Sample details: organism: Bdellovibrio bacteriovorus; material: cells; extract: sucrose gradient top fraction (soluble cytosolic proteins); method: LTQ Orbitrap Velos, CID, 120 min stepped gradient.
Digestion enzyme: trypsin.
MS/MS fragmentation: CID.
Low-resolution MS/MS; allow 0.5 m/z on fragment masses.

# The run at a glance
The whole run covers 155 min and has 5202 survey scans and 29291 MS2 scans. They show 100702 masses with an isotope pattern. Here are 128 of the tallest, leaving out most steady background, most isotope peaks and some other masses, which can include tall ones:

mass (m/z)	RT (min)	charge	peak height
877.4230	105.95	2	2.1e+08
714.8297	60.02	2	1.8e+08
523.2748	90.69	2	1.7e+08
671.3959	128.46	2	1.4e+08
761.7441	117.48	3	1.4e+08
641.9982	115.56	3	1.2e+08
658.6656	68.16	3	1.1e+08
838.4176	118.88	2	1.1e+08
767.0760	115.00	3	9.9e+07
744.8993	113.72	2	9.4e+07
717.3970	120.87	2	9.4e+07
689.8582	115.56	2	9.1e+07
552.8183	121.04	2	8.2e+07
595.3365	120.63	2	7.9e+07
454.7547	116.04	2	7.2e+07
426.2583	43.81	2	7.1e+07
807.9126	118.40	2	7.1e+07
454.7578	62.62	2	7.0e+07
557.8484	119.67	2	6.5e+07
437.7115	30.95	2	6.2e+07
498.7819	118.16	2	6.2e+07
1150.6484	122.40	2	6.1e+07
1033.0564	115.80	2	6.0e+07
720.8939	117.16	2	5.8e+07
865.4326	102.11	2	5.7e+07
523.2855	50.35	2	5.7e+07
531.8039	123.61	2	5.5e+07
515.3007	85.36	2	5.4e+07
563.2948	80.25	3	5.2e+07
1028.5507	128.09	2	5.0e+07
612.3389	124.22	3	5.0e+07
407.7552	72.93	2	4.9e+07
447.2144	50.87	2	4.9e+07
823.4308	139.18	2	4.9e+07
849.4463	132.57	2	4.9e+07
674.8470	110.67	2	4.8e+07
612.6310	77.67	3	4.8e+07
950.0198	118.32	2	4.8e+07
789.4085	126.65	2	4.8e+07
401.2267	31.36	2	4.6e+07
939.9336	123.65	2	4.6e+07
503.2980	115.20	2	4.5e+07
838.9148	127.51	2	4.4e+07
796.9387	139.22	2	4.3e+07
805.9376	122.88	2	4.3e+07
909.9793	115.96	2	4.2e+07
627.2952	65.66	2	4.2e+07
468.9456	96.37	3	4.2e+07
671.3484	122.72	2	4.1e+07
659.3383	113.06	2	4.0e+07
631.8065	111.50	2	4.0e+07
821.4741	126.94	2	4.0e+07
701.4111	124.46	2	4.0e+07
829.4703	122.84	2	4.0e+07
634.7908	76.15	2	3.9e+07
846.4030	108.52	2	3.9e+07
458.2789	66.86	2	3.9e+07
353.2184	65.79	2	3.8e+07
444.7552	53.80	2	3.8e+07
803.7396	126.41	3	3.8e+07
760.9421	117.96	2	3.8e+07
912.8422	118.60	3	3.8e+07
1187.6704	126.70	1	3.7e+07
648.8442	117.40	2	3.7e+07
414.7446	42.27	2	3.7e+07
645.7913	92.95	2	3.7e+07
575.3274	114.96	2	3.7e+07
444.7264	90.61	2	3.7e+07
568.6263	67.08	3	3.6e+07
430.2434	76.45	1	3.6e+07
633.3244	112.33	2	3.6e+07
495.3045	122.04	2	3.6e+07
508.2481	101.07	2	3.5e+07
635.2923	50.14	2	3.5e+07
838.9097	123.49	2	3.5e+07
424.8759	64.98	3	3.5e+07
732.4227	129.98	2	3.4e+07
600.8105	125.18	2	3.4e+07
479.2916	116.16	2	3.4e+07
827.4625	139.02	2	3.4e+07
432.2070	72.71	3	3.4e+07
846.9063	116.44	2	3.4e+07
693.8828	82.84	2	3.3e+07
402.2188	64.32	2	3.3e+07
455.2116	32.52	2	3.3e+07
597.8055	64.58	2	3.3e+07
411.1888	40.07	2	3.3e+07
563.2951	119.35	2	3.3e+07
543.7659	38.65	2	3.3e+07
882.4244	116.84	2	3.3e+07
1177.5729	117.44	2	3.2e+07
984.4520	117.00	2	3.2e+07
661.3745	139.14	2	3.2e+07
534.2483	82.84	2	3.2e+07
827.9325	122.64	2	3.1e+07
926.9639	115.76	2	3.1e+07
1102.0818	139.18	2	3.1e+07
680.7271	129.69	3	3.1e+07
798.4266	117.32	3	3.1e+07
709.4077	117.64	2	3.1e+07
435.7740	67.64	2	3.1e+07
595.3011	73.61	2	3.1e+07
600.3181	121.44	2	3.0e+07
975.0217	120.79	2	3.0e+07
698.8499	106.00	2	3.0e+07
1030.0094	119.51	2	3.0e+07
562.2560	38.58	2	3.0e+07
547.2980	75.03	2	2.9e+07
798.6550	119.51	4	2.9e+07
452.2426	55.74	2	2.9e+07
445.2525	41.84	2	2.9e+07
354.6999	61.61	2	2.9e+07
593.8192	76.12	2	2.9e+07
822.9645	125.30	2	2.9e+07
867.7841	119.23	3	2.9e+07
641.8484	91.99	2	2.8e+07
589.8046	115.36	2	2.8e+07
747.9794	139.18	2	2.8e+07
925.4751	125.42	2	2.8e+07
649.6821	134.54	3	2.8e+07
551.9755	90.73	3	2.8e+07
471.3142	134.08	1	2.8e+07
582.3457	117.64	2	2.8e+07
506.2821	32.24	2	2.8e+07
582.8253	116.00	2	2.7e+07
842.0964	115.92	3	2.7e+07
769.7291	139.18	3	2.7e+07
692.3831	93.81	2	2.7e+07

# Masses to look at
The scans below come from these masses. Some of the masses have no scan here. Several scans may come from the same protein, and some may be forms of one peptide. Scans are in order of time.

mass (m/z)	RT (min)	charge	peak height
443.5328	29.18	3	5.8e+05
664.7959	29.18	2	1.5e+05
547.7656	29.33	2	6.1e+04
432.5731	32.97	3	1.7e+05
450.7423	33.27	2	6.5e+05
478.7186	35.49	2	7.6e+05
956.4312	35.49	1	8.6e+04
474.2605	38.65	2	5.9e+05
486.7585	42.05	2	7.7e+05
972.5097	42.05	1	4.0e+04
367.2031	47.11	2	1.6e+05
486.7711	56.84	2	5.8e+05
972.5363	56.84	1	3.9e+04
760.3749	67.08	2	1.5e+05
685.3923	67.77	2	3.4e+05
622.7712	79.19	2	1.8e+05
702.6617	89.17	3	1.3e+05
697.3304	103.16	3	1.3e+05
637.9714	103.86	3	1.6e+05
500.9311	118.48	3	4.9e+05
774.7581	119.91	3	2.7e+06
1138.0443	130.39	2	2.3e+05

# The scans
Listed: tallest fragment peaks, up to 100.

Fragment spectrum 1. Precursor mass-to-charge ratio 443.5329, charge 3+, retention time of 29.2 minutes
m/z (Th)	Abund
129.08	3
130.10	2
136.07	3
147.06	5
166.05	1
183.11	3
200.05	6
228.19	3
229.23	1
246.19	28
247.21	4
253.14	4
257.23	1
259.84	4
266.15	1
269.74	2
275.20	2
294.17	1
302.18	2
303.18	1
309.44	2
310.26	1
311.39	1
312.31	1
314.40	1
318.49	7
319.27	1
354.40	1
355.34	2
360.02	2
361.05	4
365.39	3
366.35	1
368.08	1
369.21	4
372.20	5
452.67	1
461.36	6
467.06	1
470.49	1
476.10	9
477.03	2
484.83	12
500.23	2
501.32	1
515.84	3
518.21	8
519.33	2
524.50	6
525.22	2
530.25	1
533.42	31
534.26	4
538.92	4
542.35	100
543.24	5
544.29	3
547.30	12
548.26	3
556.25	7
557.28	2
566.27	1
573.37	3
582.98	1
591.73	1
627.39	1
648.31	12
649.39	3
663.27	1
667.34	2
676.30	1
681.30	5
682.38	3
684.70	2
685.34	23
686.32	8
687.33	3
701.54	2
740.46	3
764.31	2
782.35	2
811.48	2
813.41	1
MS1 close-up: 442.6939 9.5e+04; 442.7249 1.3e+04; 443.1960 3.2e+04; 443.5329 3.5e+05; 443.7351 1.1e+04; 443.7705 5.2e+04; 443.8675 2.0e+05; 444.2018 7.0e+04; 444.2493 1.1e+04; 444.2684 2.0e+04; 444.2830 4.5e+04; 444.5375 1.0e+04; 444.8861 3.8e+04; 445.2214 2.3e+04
Candidates, best first:
* DHHQYTADDVK, 0.99
From: Tetraacyldisaccharide 4'-kinase (lpxK, Q6MMX4)
Peak annotations:
b9²⁺	542.35
b9-H2O²⁺	533.42
y2	246.19
y6	648.31
y5	547.30
b8²⁺	484.83
b4	518.21
b5	681.30
b3-H2O	372.20
y1	147.06
y9²⁺	538.92
b2	253.14
y6 iso1	649.39
Y immonium	136.07
y2-H2O	228.19
b5 iso1	682.38
y5 iso1	548.26
y1-H2O	129.08
b4 iso1	519.33

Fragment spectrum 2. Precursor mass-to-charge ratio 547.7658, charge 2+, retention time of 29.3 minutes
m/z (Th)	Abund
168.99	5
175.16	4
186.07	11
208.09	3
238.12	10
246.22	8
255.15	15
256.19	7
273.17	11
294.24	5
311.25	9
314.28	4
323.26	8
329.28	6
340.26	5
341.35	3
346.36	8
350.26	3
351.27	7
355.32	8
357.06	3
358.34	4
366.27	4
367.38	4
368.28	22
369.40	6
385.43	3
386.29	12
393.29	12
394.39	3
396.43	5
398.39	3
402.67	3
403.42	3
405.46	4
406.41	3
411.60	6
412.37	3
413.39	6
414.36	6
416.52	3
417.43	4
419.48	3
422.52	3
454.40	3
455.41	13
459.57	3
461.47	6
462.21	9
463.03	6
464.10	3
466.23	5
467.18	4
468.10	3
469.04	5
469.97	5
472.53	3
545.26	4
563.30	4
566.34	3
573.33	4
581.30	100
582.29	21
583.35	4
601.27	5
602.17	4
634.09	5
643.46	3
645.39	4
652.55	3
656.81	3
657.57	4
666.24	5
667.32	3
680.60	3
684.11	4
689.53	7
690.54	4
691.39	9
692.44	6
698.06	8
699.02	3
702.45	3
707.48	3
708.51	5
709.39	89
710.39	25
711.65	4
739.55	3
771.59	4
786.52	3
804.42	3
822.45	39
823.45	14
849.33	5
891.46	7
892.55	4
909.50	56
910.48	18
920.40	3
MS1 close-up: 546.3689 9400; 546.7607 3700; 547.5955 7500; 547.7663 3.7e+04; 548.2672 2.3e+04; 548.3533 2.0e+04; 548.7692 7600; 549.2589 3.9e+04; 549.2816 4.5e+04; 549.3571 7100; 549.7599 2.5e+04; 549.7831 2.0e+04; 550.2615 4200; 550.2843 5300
Candidates, best first:
* GQSLQSTM(ox)AR, 0.99
From: Ig-like domain-containing protein (Bd0479, Q6MQI7)
Peak annotations:
y5	581.30
y6	709.39
y8	909.50
y7	822.45
y6 iso1	710.39
b4-H2O	368.28
y5 iso1	582.29
y8 iso1	910.48
b3-H2O	255.15
y7 iso1	823.45
y8²⁺	455.41
y3	393.29
b4	386.29
b3	273.17
b2	186.07
y6-H2O	691.39
y2	246.22
y8-H2O	891.46
b4-H2O iso1	369.40
b6	601.27
b8	849.33
y1	175.16
y5-H2O	563.30
b7	702.45
y7-H2O	804.42
y3 iso1	394.39
b9	920.40

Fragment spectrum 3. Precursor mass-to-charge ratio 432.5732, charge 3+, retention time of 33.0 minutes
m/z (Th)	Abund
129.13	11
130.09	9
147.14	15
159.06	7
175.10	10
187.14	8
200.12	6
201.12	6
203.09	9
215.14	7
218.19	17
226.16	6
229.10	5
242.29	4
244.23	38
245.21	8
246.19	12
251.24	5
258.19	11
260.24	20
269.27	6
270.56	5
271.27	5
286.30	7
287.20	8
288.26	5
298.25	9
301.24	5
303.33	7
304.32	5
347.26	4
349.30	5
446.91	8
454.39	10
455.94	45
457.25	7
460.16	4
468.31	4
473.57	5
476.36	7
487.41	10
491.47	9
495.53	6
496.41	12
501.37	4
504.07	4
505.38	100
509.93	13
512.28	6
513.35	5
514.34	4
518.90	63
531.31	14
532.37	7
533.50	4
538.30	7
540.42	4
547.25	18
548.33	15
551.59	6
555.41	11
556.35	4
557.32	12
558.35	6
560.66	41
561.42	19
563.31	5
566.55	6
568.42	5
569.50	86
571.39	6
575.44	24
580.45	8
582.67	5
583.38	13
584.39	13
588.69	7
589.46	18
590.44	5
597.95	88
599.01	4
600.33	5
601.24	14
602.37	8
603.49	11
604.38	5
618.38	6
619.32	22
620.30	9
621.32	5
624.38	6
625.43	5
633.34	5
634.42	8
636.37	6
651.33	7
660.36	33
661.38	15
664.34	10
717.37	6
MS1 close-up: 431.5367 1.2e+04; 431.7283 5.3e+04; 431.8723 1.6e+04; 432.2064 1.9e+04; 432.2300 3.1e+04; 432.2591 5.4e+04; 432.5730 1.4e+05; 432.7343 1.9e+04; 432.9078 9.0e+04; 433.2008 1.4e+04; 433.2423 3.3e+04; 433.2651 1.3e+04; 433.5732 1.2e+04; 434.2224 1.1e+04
Candidates, best first:
* TGQVLHRDELK, 0.95
From: Tetraacyldisaccharide 4'-kinase (lpxK, Q6MMX4)
Peak annotations:
y8²⁺	505.38
y10²⁺	597.95
y9²⁺	569.50
b9²⁺	518.90
y7²⁺	455.94
y5	660.36
b10²⁺	575.44
y2	260.24
y5 iso1	661.38
y1	147.14
y1-H2O	129.13
b8²⁺	454.39
b3	287.20
b2	159.06
b6	636.37

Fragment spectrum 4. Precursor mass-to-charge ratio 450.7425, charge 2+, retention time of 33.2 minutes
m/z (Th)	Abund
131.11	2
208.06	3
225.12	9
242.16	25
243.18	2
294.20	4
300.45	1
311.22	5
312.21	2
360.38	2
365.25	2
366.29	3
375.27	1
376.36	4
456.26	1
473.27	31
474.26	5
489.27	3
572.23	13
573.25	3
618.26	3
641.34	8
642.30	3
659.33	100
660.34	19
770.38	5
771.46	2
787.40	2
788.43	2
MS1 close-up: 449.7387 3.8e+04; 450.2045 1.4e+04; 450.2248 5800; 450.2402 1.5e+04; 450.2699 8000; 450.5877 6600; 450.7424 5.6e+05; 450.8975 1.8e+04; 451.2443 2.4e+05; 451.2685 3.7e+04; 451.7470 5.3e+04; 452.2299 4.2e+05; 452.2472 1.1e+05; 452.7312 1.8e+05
Candidates, best first:
* LQSVPNDK, 0.99
From: UDP-N-acetylmuramoyl-L-alanyl-D-glutamate--2,6-diaminopimelate ligase (murE, Q6MIF4)
Peak annotations:
y6	659.33
y4	473.27
b2	242.16
y6 iso1	660.34
y5	572.23
b2-NH3	225.12
y6-H2O	641.34
y7-NH3	770.38
b3-H2O	311.22
y4 iso1	474.26
y3	376.36
y5 iso1	573.25
y7-NH3 iso1	771.46
y4-NH3	456.26

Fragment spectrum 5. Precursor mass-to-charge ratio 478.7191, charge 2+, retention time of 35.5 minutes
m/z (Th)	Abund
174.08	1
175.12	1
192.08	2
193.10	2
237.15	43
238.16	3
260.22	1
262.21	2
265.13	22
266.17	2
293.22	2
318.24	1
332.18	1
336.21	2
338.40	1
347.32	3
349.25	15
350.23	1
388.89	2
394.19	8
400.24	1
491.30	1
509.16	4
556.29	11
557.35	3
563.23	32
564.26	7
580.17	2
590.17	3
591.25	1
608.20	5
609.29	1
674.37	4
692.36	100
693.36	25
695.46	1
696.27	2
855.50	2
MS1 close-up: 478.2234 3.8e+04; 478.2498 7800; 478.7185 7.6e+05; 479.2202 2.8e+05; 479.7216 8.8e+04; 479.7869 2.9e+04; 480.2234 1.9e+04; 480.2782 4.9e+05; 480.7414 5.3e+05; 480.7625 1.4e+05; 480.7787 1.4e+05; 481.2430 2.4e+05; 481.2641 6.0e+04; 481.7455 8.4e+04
Candidates, best first:
* TYEDVSSR, 0.99
From: Flagellar protein FliL (B9G79_02800, A0A1Z3ND25)
Peak annotations:
y6	692.36
a2	237.15
y5	563.23
y6 iso1	693.36
b2	265.13
y3	349.25
b3	394.19
y5 iso1	564.26
b5	608.20
b4	509.16
y6-H2O	674.37
b5-H2O	590.17
y2	262.21
y3 iso1	350.23
b5-H2O iso1	591.25
b5 iso1	609.29

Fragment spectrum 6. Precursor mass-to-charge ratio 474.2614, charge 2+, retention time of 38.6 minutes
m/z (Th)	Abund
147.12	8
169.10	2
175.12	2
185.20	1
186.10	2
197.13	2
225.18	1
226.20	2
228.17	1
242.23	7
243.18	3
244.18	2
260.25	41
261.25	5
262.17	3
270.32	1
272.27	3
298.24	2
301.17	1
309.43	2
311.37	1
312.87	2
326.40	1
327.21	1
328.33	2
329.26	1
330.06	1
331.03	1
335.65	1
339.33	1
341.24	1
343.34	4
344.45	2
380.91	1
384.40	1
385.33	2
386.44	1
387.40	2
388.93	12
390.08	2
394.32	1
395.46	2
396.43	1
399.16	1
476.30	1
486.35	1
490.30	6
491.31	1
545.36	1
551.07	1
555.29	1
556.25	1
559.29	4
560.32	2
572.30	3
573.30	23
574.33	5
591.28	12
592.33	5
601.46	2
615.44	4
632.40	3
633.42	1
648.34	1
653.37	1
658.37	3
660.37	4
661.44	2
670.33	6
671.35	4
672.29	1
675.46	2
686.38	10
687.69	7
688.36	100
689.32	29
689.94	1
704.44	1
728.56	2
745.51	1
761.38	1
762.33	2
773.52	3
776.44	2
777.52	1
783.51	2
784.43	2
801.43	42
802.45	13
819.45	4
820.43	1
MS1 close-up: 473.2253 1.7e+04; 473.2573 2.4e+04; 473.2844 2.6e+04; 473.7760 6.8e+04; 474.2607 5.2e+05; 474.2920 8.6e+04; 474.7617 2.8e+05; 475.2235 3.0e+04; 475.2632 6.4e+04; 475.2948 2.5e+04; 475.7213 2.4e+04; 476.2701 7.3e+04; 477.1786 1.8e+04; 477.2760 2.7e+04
Candidates, best first:
* DSLRSEIK, 0.95
From: Flagellar protein FliL (B9G79_02800, A0A1Z3ND25)
Peak annotations:
b6	688.36
b7	801.43
y2	260.25
b6 iso1	689.32
b7 iso1	802.45
y1	147.12
y2-H2O	242.23
b6-H2O	670.33
a6	660.37
y5-NH3	615.44
b5	559.29
y5	632.40
b7-H2O	783.51
a2	175.12
b5 iso1	560.32
y5 iso1	633.42

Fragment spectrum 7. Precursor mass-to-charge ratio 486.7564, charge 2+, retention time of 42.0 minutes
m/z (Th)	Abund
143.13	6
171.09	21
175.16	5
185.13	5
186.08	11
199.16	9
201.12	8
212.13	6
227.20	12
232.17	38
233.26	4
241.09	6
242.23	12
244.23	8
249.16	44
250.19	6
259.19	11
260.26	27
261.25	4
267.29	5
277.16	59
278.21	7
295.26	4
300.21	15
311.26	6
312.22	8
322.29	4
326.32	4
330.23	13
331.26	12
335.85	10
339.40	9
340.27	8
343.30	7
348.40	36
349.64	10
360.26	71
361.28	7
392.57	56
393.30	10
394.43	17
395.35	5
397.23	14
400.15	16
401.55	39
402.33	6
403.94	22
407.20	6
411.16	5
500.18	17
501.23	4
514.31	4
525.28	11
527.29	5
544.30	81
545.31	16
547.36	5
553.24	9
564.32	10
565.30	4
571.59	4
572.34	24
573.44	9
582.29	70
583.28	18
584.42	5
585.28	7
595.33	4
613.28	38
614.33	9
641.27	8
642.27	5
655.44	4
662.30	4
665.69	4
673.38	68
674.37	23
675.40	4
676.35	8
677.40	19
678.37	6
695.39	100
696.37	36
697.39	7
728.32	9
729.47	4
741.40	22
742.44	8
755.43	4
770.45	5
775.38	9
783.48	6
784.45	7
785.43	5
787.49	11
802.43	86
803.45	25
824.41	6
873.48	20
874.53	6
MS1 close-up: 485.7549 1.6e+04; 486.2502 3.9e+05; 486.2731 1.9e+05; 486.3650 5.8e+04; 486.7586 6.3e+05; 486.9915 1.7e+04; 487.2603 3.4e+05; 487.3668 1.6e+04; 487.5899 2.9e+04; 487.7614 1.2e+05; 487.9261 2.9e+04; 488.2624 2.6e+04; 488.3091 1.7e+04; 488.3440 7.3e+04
Candidates, best first:
* VAEEALQGR, 0.90
From: UDP-N-acetylmuramoyl-L-alanyl-D-glutamate--2,6-diaminopimelate ligase (murE, Q6MIF4)
Peak annotations:
y7	802.43
y5	544.30
y3	360.26
y6	673.38
y2	232.17
b6	613.28
y7 iso1	803.45
y6 iso1	674.37
b7	741.40
b2	171.09
y8	873.48
b5	500.18
y5 iso1	545.31
b3	300.21
b6 iso1	614.33
b7 iso1	742.44
y7-H2O	784.45
y3 iso1	361.28
y8 iso1	874.53
a2	143.13
a8	770.45
b4-H2O	411.16
y1	175.16
y5-NH3	527.29
b5 iso1	501.23
y6-H2O	655.44
b6-H2O	595.33

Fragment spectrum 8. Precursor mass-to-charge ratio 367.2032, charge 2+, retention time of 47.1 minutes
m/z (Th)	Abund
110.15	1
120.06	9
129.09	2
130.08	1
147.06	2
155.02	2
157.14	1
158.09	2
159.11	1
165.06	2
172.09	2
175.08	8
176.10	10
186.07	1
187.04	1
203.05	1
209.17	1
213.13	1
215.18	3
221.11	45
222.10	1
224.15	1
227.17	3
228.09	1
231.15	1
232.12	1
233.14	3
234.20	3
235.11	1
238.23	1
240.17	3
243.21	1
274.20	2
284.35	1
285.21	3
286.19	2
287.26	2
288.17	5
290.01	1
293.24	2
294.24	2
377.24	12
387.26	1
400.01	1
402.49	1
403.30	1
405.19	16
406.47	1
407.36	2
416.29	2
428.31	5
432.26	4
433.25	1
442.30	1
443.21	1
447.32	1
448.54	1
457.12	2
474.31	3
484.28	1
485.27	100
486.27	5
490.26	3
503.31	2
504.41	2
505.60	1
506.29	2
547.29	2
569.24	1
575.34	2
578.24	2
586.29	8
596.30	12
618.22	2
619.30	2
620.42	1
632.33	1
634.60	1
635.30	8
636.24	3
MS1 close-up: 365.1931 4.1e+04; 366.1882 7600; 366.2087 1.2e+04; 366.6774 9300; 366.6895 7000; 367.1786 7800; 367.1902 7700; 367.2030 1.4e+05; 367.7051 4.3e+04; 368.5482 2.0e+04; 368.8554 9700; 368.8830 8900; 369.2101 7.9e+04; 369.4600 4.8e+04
Candidates, best first:
* FTGVPGR, 0.90
From: UDP-N-acetylmuramoyl-L-alanyl-D-glutamate--2,6-diaminopimelate ligase (murE, Q6MIF4)
Peak annotations:
y5	485.27
a2	221.11
b4	405.19
a4	377.24
y1	175.08
y6	586.29
y5 iso1	486.27
b3-H2O	288.17
y4	428.31

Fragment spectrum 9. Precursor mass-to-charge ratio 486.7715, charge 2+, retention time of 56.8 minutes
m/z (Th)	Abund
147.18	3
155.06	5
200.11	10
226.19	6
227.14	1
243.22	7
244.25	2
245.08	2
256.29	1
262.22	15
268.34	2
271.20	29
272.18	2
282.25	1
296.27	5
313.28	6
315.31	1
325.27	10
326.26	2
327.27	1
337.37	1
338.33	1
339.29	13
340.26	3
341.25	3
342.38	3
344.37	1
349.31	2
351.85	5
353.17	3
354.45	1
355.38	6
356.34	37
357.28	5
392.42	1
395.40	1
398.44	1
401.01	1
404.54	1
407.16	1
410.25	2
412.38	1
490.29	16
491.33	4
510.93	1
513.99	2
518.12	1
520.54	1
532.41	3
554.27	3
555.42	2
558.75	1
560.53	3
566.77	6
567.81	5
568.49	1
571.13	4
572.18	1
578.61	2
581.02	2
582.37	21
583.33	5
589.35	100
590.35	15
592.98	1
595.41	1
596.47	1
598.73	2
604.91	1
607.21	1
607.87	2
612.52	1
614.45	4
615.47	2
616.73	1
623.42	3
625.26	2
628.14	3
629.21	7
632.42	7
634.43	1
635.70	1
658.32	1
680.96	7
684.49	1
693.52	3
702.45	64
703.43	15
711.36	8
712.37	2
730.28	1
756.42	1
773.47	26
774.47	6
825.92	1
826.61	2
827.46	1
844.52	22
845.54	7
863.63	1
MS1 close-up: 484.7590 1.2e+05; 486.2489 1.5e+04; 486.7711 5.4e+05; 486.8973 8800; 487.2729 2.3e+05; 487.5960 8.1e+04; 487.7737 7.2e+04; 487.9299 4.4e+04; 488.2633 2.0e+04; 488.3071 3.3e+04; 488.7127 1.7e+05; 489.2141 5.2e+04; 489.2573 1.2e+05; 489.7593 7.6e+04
Candidates, best first:
* GAAALVVEDK, 0.99
From: UDP-N-acetylmuramoyl-L-alanyl-D-glutamate--2,6-diaminopimelate ligase (murE, Q6MIF4)
Peak annotations:
y5	589.35
y6	702.45
b4	271.20
y7	773.47
y8	844.52
b7	582.37
y4	490.29
y5 iso1	590.35
y6 iso1	703.43
y2	262.22
b3	200.11
b8	711.36
y8 iso1	845.54
a4	243.22
y7 iso1	774.47
b7 iso1	583.33
y4 iso1	491.33
b8-H2O	693.52
y1	147.18
b8 iso1	712.37

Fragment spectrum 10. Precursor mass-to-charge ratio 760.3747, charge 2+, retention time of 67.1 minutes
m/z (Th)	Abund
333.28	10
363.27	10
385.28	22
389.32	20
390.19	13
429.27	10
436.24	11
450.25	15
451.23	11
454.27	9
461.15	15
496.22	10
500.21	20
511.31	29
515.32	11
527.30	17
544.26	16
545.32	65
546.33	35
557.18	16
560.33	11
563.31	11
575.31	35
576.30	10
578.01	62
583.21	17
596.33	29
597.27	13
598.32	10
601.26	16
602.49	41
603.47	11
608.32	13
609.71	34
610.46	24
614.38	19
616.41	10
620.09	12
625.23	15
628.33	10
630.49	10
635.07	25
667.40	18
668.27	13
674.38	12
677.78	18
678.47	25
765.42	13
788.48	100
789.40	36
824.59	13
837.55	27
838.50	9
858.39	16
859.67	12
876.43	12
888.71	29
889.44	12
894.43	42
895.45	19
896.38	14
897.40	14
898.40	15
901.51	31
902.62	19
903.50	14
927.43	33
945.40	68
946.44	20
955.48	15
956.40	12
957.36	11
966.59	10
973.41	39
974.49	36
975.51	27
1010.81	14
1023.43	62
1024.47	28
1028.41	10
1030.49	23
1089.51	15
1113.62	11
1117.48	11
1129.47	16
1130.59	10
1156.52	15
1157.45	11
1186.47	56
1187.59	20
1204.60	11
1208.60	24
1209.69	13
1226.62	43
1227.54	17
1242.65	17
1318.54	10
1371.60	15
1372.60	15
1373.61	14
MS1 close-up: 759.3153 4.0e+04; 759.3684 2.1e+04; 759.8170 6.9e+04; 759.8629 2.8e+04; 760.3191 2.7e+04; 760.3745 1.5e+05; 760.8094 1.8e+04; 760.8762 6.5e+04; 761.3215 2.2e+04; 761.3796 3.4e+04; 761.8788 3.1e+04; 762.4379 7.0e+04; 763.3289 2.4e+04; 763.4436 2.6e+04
Candidates, best first: unassigned

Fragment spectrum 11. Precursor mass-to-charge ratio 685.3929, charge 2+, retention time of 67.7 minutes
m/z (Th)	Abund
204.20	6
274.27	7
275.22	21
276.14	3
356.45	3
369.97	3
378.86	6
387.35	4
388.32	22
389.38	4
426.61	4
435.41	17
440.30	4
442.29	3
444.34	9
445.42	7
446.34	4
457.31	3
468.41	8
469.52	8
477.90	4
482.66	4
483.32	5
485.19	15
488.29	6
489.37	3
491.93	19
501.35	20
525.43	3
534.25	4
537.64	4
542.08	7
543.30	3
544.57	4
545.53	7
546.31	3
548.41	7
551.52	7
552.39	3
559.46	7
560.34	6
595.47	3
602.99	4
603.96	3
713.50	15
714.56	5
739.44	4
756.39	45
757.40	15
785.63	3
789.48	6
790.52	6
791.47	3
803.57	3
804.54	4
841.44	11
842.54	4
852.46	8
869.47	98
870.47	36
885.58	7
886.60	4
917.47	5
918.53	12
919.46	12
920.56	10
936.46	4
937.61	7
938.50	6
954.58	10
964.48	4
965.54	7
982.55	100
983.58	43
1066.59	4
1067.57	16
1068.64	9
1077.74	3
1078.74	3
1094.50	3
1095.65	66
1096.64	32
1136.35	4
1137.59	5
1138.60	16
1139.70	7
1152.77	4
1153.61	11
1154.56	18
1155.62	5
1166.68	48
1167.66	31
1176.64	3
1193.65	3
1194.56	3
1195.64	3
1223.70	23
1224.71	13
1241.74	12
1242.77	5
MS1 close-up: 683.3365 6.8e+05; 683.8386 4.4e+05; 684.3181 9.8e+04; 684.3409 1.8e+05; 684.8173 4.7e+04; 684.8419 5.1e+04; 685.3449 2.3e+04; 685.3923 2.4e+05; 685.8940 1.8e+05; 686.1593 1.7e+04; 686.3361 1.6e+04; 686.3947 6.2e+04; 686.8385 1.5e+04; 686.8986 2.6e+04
Candidates, best first:
* RAQEGDVILIAGK, 0.99
From: UDP-N-acetylmuramoyl-L-alanyl-D-glutamate--2,6-diaminopimelate ligase (murE, Q6MIF4)
Peak annotations:
b9	982.55
b8	869.47
b10	1095.65
b11	1166.68
b7	756.39
b9 iso1	983.58
b8 iso1	870.47
b10 iso1	1096.64
b11 iso1	1167.66
b12	1223.70
y4	388.32
y3	275.22
y5	501.35
b9²⁺	491.93
b8²⁺	435.41
y7	713.50
b7 iso1	757.40
b4	485.19
b12 iso1	1224.71
a8	841.44
a9	954.58
b8-NH3	852.46
y9	885.58
b9-NH3	965.54
y2	204.20
y7 iso1	714.56
y5-H2O	483.32
b9-H2O	964.48
b7-NH3	739.44
y4 iso1	389.38
y9 iso1	886.60
a4	457.31

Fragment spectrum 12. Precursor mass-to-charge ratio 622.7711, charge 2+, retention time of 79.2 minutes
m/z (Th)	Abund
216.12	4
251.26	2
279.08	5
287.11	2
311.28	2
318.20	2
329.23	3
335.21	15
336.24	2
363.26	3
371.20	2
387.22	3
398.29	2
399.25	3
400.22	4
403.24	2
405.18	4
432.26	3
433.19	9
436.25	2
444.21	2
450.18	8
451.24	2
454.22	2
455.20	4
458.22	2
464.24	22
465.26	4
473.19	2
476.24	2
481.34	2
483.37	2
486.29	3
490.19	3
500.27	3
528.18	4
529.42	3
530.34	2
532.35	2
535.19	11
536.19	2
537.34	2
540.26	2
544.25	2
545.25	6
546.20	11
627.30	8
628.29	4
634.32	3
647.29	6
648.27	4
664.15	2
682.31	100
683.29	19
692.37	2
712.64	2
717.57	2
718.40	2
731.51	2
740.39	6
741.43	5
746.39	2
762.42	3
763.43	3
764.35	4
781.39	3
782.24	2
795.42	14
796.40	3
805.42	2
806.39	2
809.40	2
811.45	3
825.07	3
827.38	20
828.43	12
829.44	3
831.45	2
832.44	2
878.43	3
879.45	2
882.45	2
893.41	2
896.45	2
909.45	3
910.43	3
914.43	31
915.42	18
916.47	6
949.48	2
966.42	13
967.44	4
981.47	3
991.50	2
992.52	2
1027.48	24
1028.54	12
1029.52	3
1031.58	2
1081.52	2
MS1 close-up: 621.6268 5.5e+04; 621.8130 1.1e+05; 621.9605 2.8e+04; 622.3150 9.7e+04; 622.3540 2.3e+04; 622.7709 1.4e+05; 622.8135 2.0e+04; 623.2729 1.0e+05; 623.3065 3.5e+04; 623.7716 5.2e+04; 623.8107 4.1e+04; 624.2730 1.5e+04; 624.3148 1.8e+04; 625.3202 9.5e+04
Candidates, best first:
* YDGNIAFEC(cam)R, 0.99
From: Ig-like domain-containing protein (Bd0479, Q6MQI7)
Peak annotations:
y5	682.31
y3	464.24
y5 iso1	683.29
y2	335.21
y6	795.42
y8	966.42
b5-NH3	546.20
b4-NH3	433.19
b4	450.18
b5-H2O	545.25
b2	279.08
y8 iso1	967.44
b7-NH3	764.35
y3 iso1	465.26
y6 iso1	796.40
b7	781.39
y7	909.45
b6	634.32
b4-H2O	432.26
b7-H2O	763.43
b8	910.43
y9	1081.52
a8	882.45
b7 iso1	782.24
b8-NH3	893.41
b4 iso1	451.24

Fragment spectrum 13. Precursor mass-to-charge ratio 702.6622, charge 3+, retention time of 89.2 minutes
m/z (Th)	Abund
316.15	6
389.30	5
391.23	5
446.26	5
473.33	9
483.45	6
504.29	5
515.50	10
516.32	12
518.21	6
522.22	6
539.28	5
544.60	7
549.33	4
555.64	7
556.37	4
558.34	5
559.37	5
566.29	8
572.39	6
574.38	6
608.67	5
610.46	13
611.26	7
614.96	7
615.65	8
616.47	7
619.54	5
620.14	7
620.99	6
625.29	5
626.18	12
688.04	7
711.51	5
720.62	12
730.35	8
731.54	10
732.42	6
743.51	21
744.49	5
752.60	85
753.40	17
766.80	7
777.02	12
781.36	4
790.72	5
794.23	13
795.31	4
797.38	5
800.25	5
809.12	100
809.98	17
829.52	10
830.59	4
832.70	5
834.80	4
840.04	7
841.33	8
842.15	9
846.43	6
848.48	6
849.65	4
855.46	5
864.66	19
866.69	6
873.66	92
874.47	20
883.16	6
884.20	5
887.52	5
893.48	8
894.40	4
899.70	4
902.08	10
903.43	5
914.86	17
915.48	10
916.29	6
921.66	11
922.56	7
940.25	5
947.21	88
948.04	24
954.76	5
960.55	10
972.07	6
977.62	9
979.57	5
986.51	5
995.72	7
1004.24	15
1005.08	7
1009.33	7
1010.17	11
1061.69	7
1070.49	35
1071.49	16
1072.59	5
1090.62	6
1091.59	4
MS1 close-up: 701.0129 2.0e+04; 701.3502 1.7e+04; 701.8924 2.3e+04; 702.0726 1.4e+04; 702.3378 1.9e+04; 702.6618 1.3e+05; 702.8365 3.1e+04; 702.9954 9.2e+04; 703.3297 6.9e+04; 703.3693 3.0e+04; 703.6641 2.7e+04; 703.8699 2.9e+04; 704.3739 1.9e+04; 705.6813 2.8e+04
Candidates, best first:
* VNM(ox)ELEVTGSHVM(ox)EELEK, 0.99
From: Flagellar protein FliL (B9G79_02800, A0A1Z3ND25)
Peak annotations:
y14²⁺	809.12
y15²⁺	873.66
y16²⁺	947.21
y13²⁺	752.60
y13-H2O²⁺	743.51
y17²⁺	1004.24
y6	794.23
b8-NH3	915.48
b13²⁺	730.35
y7	893.48
b8-NH3 iso1	916.29
y4	518.21
y3	389.30
y7 iso1	894.40
y6 iso1	795.31

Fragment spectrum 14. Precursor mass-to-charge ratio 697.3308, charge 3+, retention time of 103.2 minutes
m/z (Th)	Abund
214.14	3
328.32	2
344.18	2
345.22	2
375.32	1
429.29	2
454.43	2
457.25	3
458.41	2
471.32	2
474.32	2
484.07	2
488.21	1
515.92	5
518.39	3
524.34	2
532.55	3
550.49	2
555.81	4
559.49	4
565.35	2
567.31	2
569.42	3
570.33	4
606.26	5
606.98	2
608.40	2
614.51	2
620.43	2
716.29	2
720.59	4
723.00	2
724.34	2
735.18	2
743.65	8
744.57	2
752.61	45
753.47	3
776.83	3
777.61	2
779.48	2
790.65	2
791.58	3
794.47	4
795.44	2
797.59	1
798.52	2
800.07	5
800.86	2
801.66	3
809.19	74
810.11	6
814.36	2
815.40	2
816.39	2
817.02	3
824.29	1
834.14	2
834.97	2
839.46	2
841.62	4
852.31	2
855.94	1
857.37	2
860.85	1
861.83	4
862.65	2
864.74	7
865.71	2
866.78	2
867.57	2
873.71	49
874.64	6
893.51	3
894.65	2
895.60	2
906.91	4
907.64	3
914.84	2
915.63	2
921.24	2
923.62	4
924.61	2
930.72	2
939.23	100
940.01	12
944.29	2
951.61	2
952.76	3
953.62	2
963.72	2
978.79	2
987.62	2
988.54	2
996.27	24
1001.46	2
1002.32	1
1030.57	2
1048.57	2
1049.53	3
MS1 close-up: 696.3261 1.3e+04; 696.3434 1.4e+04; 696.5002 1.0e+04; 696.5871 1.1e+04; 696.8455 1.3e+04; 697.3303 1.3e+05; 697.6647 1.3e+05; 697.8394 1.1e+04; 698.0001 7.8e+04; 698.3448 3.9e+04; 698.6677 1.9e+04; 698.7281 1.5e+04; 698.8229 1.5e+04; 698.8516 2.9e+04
Compared with scan 13, this peptide measures about 15.99 Da lighter. Shared peaks include that scan's y4, y6, y7, y13²⁺, y14²⁺ and y15²⁺. Moved by the same mass, divided by the ion's charge: that scan's y16²⁺ to 939.23, y17²⁺ to 996.27.
Candidates, best first:
* VNMELEVTGSHVM(ox)EELEK, 0.99
From: Flagellar protein FliL (B9G79_02800, A0A1Z3ND25)
Peak annotations:
y16²⁺	939.23
y14²⁺	809.19
y15²⁺	873.71
y13²⁺	752.61
y17²⁺	996.27
y6	794.47
y4	518.39
y7	893.51
b2	214.14
b4	474.32
b6	716.29
y8	1030.57
y7 iso1	894.65
y6 iso1	795.44

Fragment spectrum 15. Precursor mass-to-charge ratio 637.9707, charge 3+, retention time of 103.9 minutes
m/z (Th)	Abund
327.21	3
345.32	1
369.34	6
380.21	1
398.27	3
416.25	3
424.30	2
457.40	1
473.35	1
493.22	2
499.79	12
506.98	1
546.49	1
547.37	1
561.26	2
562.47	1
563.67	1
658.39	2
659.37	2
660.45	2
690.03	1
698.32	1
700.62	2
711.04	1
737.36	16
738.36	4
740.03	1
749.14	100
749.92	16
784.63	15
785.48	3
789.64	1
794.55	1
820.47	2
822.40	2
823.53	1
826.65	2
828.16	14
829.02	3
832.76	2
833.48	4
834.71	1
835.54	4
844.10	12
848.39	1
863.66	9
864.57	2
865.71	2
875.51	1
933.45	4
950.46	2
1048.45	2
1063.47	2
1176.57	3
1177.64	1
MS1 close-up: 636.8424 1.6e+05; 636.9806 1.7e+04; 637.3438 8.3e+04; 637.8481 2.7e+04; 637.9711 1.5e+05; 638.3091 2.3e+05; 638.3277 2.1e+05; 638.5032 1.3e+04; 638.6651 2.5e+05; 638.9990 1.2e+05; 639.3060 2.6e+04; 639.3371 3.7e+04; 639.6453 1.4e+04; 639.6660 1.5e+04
Candidates, best first:
* ADASAPC(cam)LVDVDHPFAAR, 0.99
From: Tetraacyldisaccharide 4'-kinase (lpxK, Q6MMX4)
Peak annotations:
y13²⁺	749.14
y14²⁺	784.63
y15²⁺	828.16
y13³⁺	499.79
y16²⁺	863.66
b5	416.25
b4-H2O	327.21
y5	561.26

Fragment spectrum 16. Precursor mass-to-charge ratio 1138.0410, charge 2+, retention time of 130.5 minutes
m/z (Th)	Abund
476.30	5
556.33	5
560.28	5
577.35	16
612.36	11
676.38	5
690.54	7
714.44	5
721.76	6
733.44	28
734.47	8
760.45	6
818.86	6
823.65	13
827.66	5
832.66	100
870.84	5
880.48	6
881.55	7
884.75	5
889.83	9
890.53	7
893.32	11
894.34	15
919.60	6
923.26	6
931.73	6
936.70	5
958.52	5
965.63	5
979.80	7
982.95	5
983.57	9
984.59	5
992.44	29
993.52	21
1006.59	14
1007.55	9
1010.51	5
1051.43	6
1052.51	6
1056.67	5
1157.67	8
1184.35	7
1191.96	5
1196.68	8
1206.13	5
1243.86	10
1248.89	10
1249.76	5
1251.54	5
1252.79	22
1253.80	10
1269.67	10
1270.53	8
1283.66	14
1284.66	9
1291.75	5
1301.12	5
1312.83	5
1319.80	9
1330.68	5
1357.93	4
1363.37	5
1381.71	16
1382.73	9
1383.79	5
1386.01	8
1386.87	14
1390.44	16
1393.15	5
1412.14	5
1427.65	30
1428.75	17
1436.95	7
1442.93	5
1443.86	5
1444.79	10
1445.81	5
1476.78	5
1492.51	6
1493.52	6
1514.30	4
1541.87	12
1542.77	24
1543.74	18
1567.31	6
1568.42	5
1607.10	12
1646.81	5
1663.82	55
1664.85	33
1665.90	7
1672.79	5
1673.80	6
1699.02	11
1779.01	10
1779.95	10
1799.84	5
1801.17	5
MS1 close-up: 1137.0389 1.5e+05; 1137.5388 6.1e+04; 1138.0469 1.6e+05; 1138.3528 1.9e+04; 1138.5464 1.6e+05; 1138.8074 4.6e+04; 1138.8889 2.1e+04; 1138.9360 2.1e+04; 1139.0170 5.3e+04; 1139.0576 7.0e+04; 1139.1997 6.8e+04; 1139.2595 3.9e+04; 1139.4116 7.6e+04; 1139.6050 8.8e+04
Candidates, best first:
* FYWDPGQELFC(cam)VGVTGTNGK, 0.90
From: UDP-N-acetylmuramoyl-L-alanyl-D-glutamate--2,6-diaminopimelate ligase (murE, Q6MIF4)
Peak annotations:
y9 or y16²⁺	832.66
y16	1663.82
y16 iso1	1664.85
y10	992.44
y8	733.44
b12	1542.77
y12	1252.79
y10 iso1	993.52
b12 iso1	1543.74
y6	577.35
y13	1381.71
b7	894.34
b10	1283.66
b8-NH3	1006.59
y16-H2O²⁺	823.65
b4	612.36
b14	1699.02
y12 iso1	1253.80
y17	1779.01
y17 iso1	1779.95
y13 iso1	1382.73
b8-NH3 iso1	1007.55
b10 iso1	1284.66
y8 iso1	734.47
y16-NH3	1646.81
y6-NH3	560.28
y5	476.30
b15	1799.84
y7	676.38

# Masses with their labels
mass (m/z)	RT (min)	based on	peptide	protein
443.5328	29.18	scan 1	DHHQYTADDVK	lpxK
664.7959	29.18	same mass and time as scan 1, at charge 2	DHHQYTADDVK	lpxK
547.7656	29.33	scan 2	GQSLQSTM(ox)AR	Ig-like domain-containing protein (Q6MQI7)
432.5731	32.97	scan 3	TGQVLHRDELK	lpxK
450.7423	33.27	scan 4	LQSVPNDK	murE
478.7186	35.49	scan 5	TYEDVSSR	Flagellar protein FliL (A0A1Z3ND25)
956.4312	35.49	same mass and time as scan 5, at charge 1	TYEDVSSR	Flagellar protein FliL (A0A1Z3ND25)
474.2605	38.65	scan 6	DSLRSEIK	Flagellar protein FliL (A0A1Z3ND25)
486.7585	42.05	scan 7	VAEEALQGR	murE
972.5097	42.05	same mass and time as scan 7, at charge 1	VAEEALQGR	murE
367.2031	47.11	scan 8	FTGVPGR	murE
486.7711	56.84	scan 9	GAAALVVEDK	murE
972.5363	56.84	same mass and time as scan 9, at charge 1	GAAALVVEDK	murE
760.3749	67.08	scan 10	unassigned	-
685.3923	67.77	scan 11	RAQEGDVILIAGK	murE
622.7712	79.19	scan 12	YDGNIAFEC(cam)R	Ig-like domain-containing protein (Q6MQI7)
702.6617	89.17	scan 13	VNM(ox)ELEVTGSHVM(ox)EELEK	Flagellar protein FliL (A0A1Z3ND25)
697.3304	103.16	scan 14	VNMELEVTGSHVM(ox)EELEK	Flagellar protein FliL (A0A1Z3ND25)
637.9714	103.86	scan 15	ADASAPC(cam)LVDVDHPFAAR	lpxK
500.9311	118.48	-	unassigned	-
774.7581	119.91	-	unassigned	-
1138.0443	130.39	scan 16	FYWDPGQELFC(cam)VGVTGTNGK	murE

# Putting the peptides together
- Scans 1, 3 and 15: 3 peptides of Tetraacyldisaccharide 4'-kinase (lpxK, Q6MMX4). These scans cover residues 77-94, 225-235 and 270-280 of its 339 residues.
- Scans 2 and 12: 2 peptides of Ig-like domain-containing protein (Bd0479, Q6MQI7). These scans cover residues 202-211 and 323-332 of its 348 residues.
- Scans 4, 7, 8, 9, 11 and 16: 6 peptides of UDP-N-acetylmuramoyl-L-alanyl-D-glutamate--2,6-diaminopimelate ligase (murE, Q6MIF4). These scans cover residues 60-69, 97-116, 331-345, 456-468 and 488-496 of its 496 residues.
- Scans 5, 6, 13 and 14: 3 peptides of Flagellar protein FliL (B9G79_02800, A0A1Z3ND25). These scans cover residues 107-124, 141-148 and 152-159 of its 182 residues.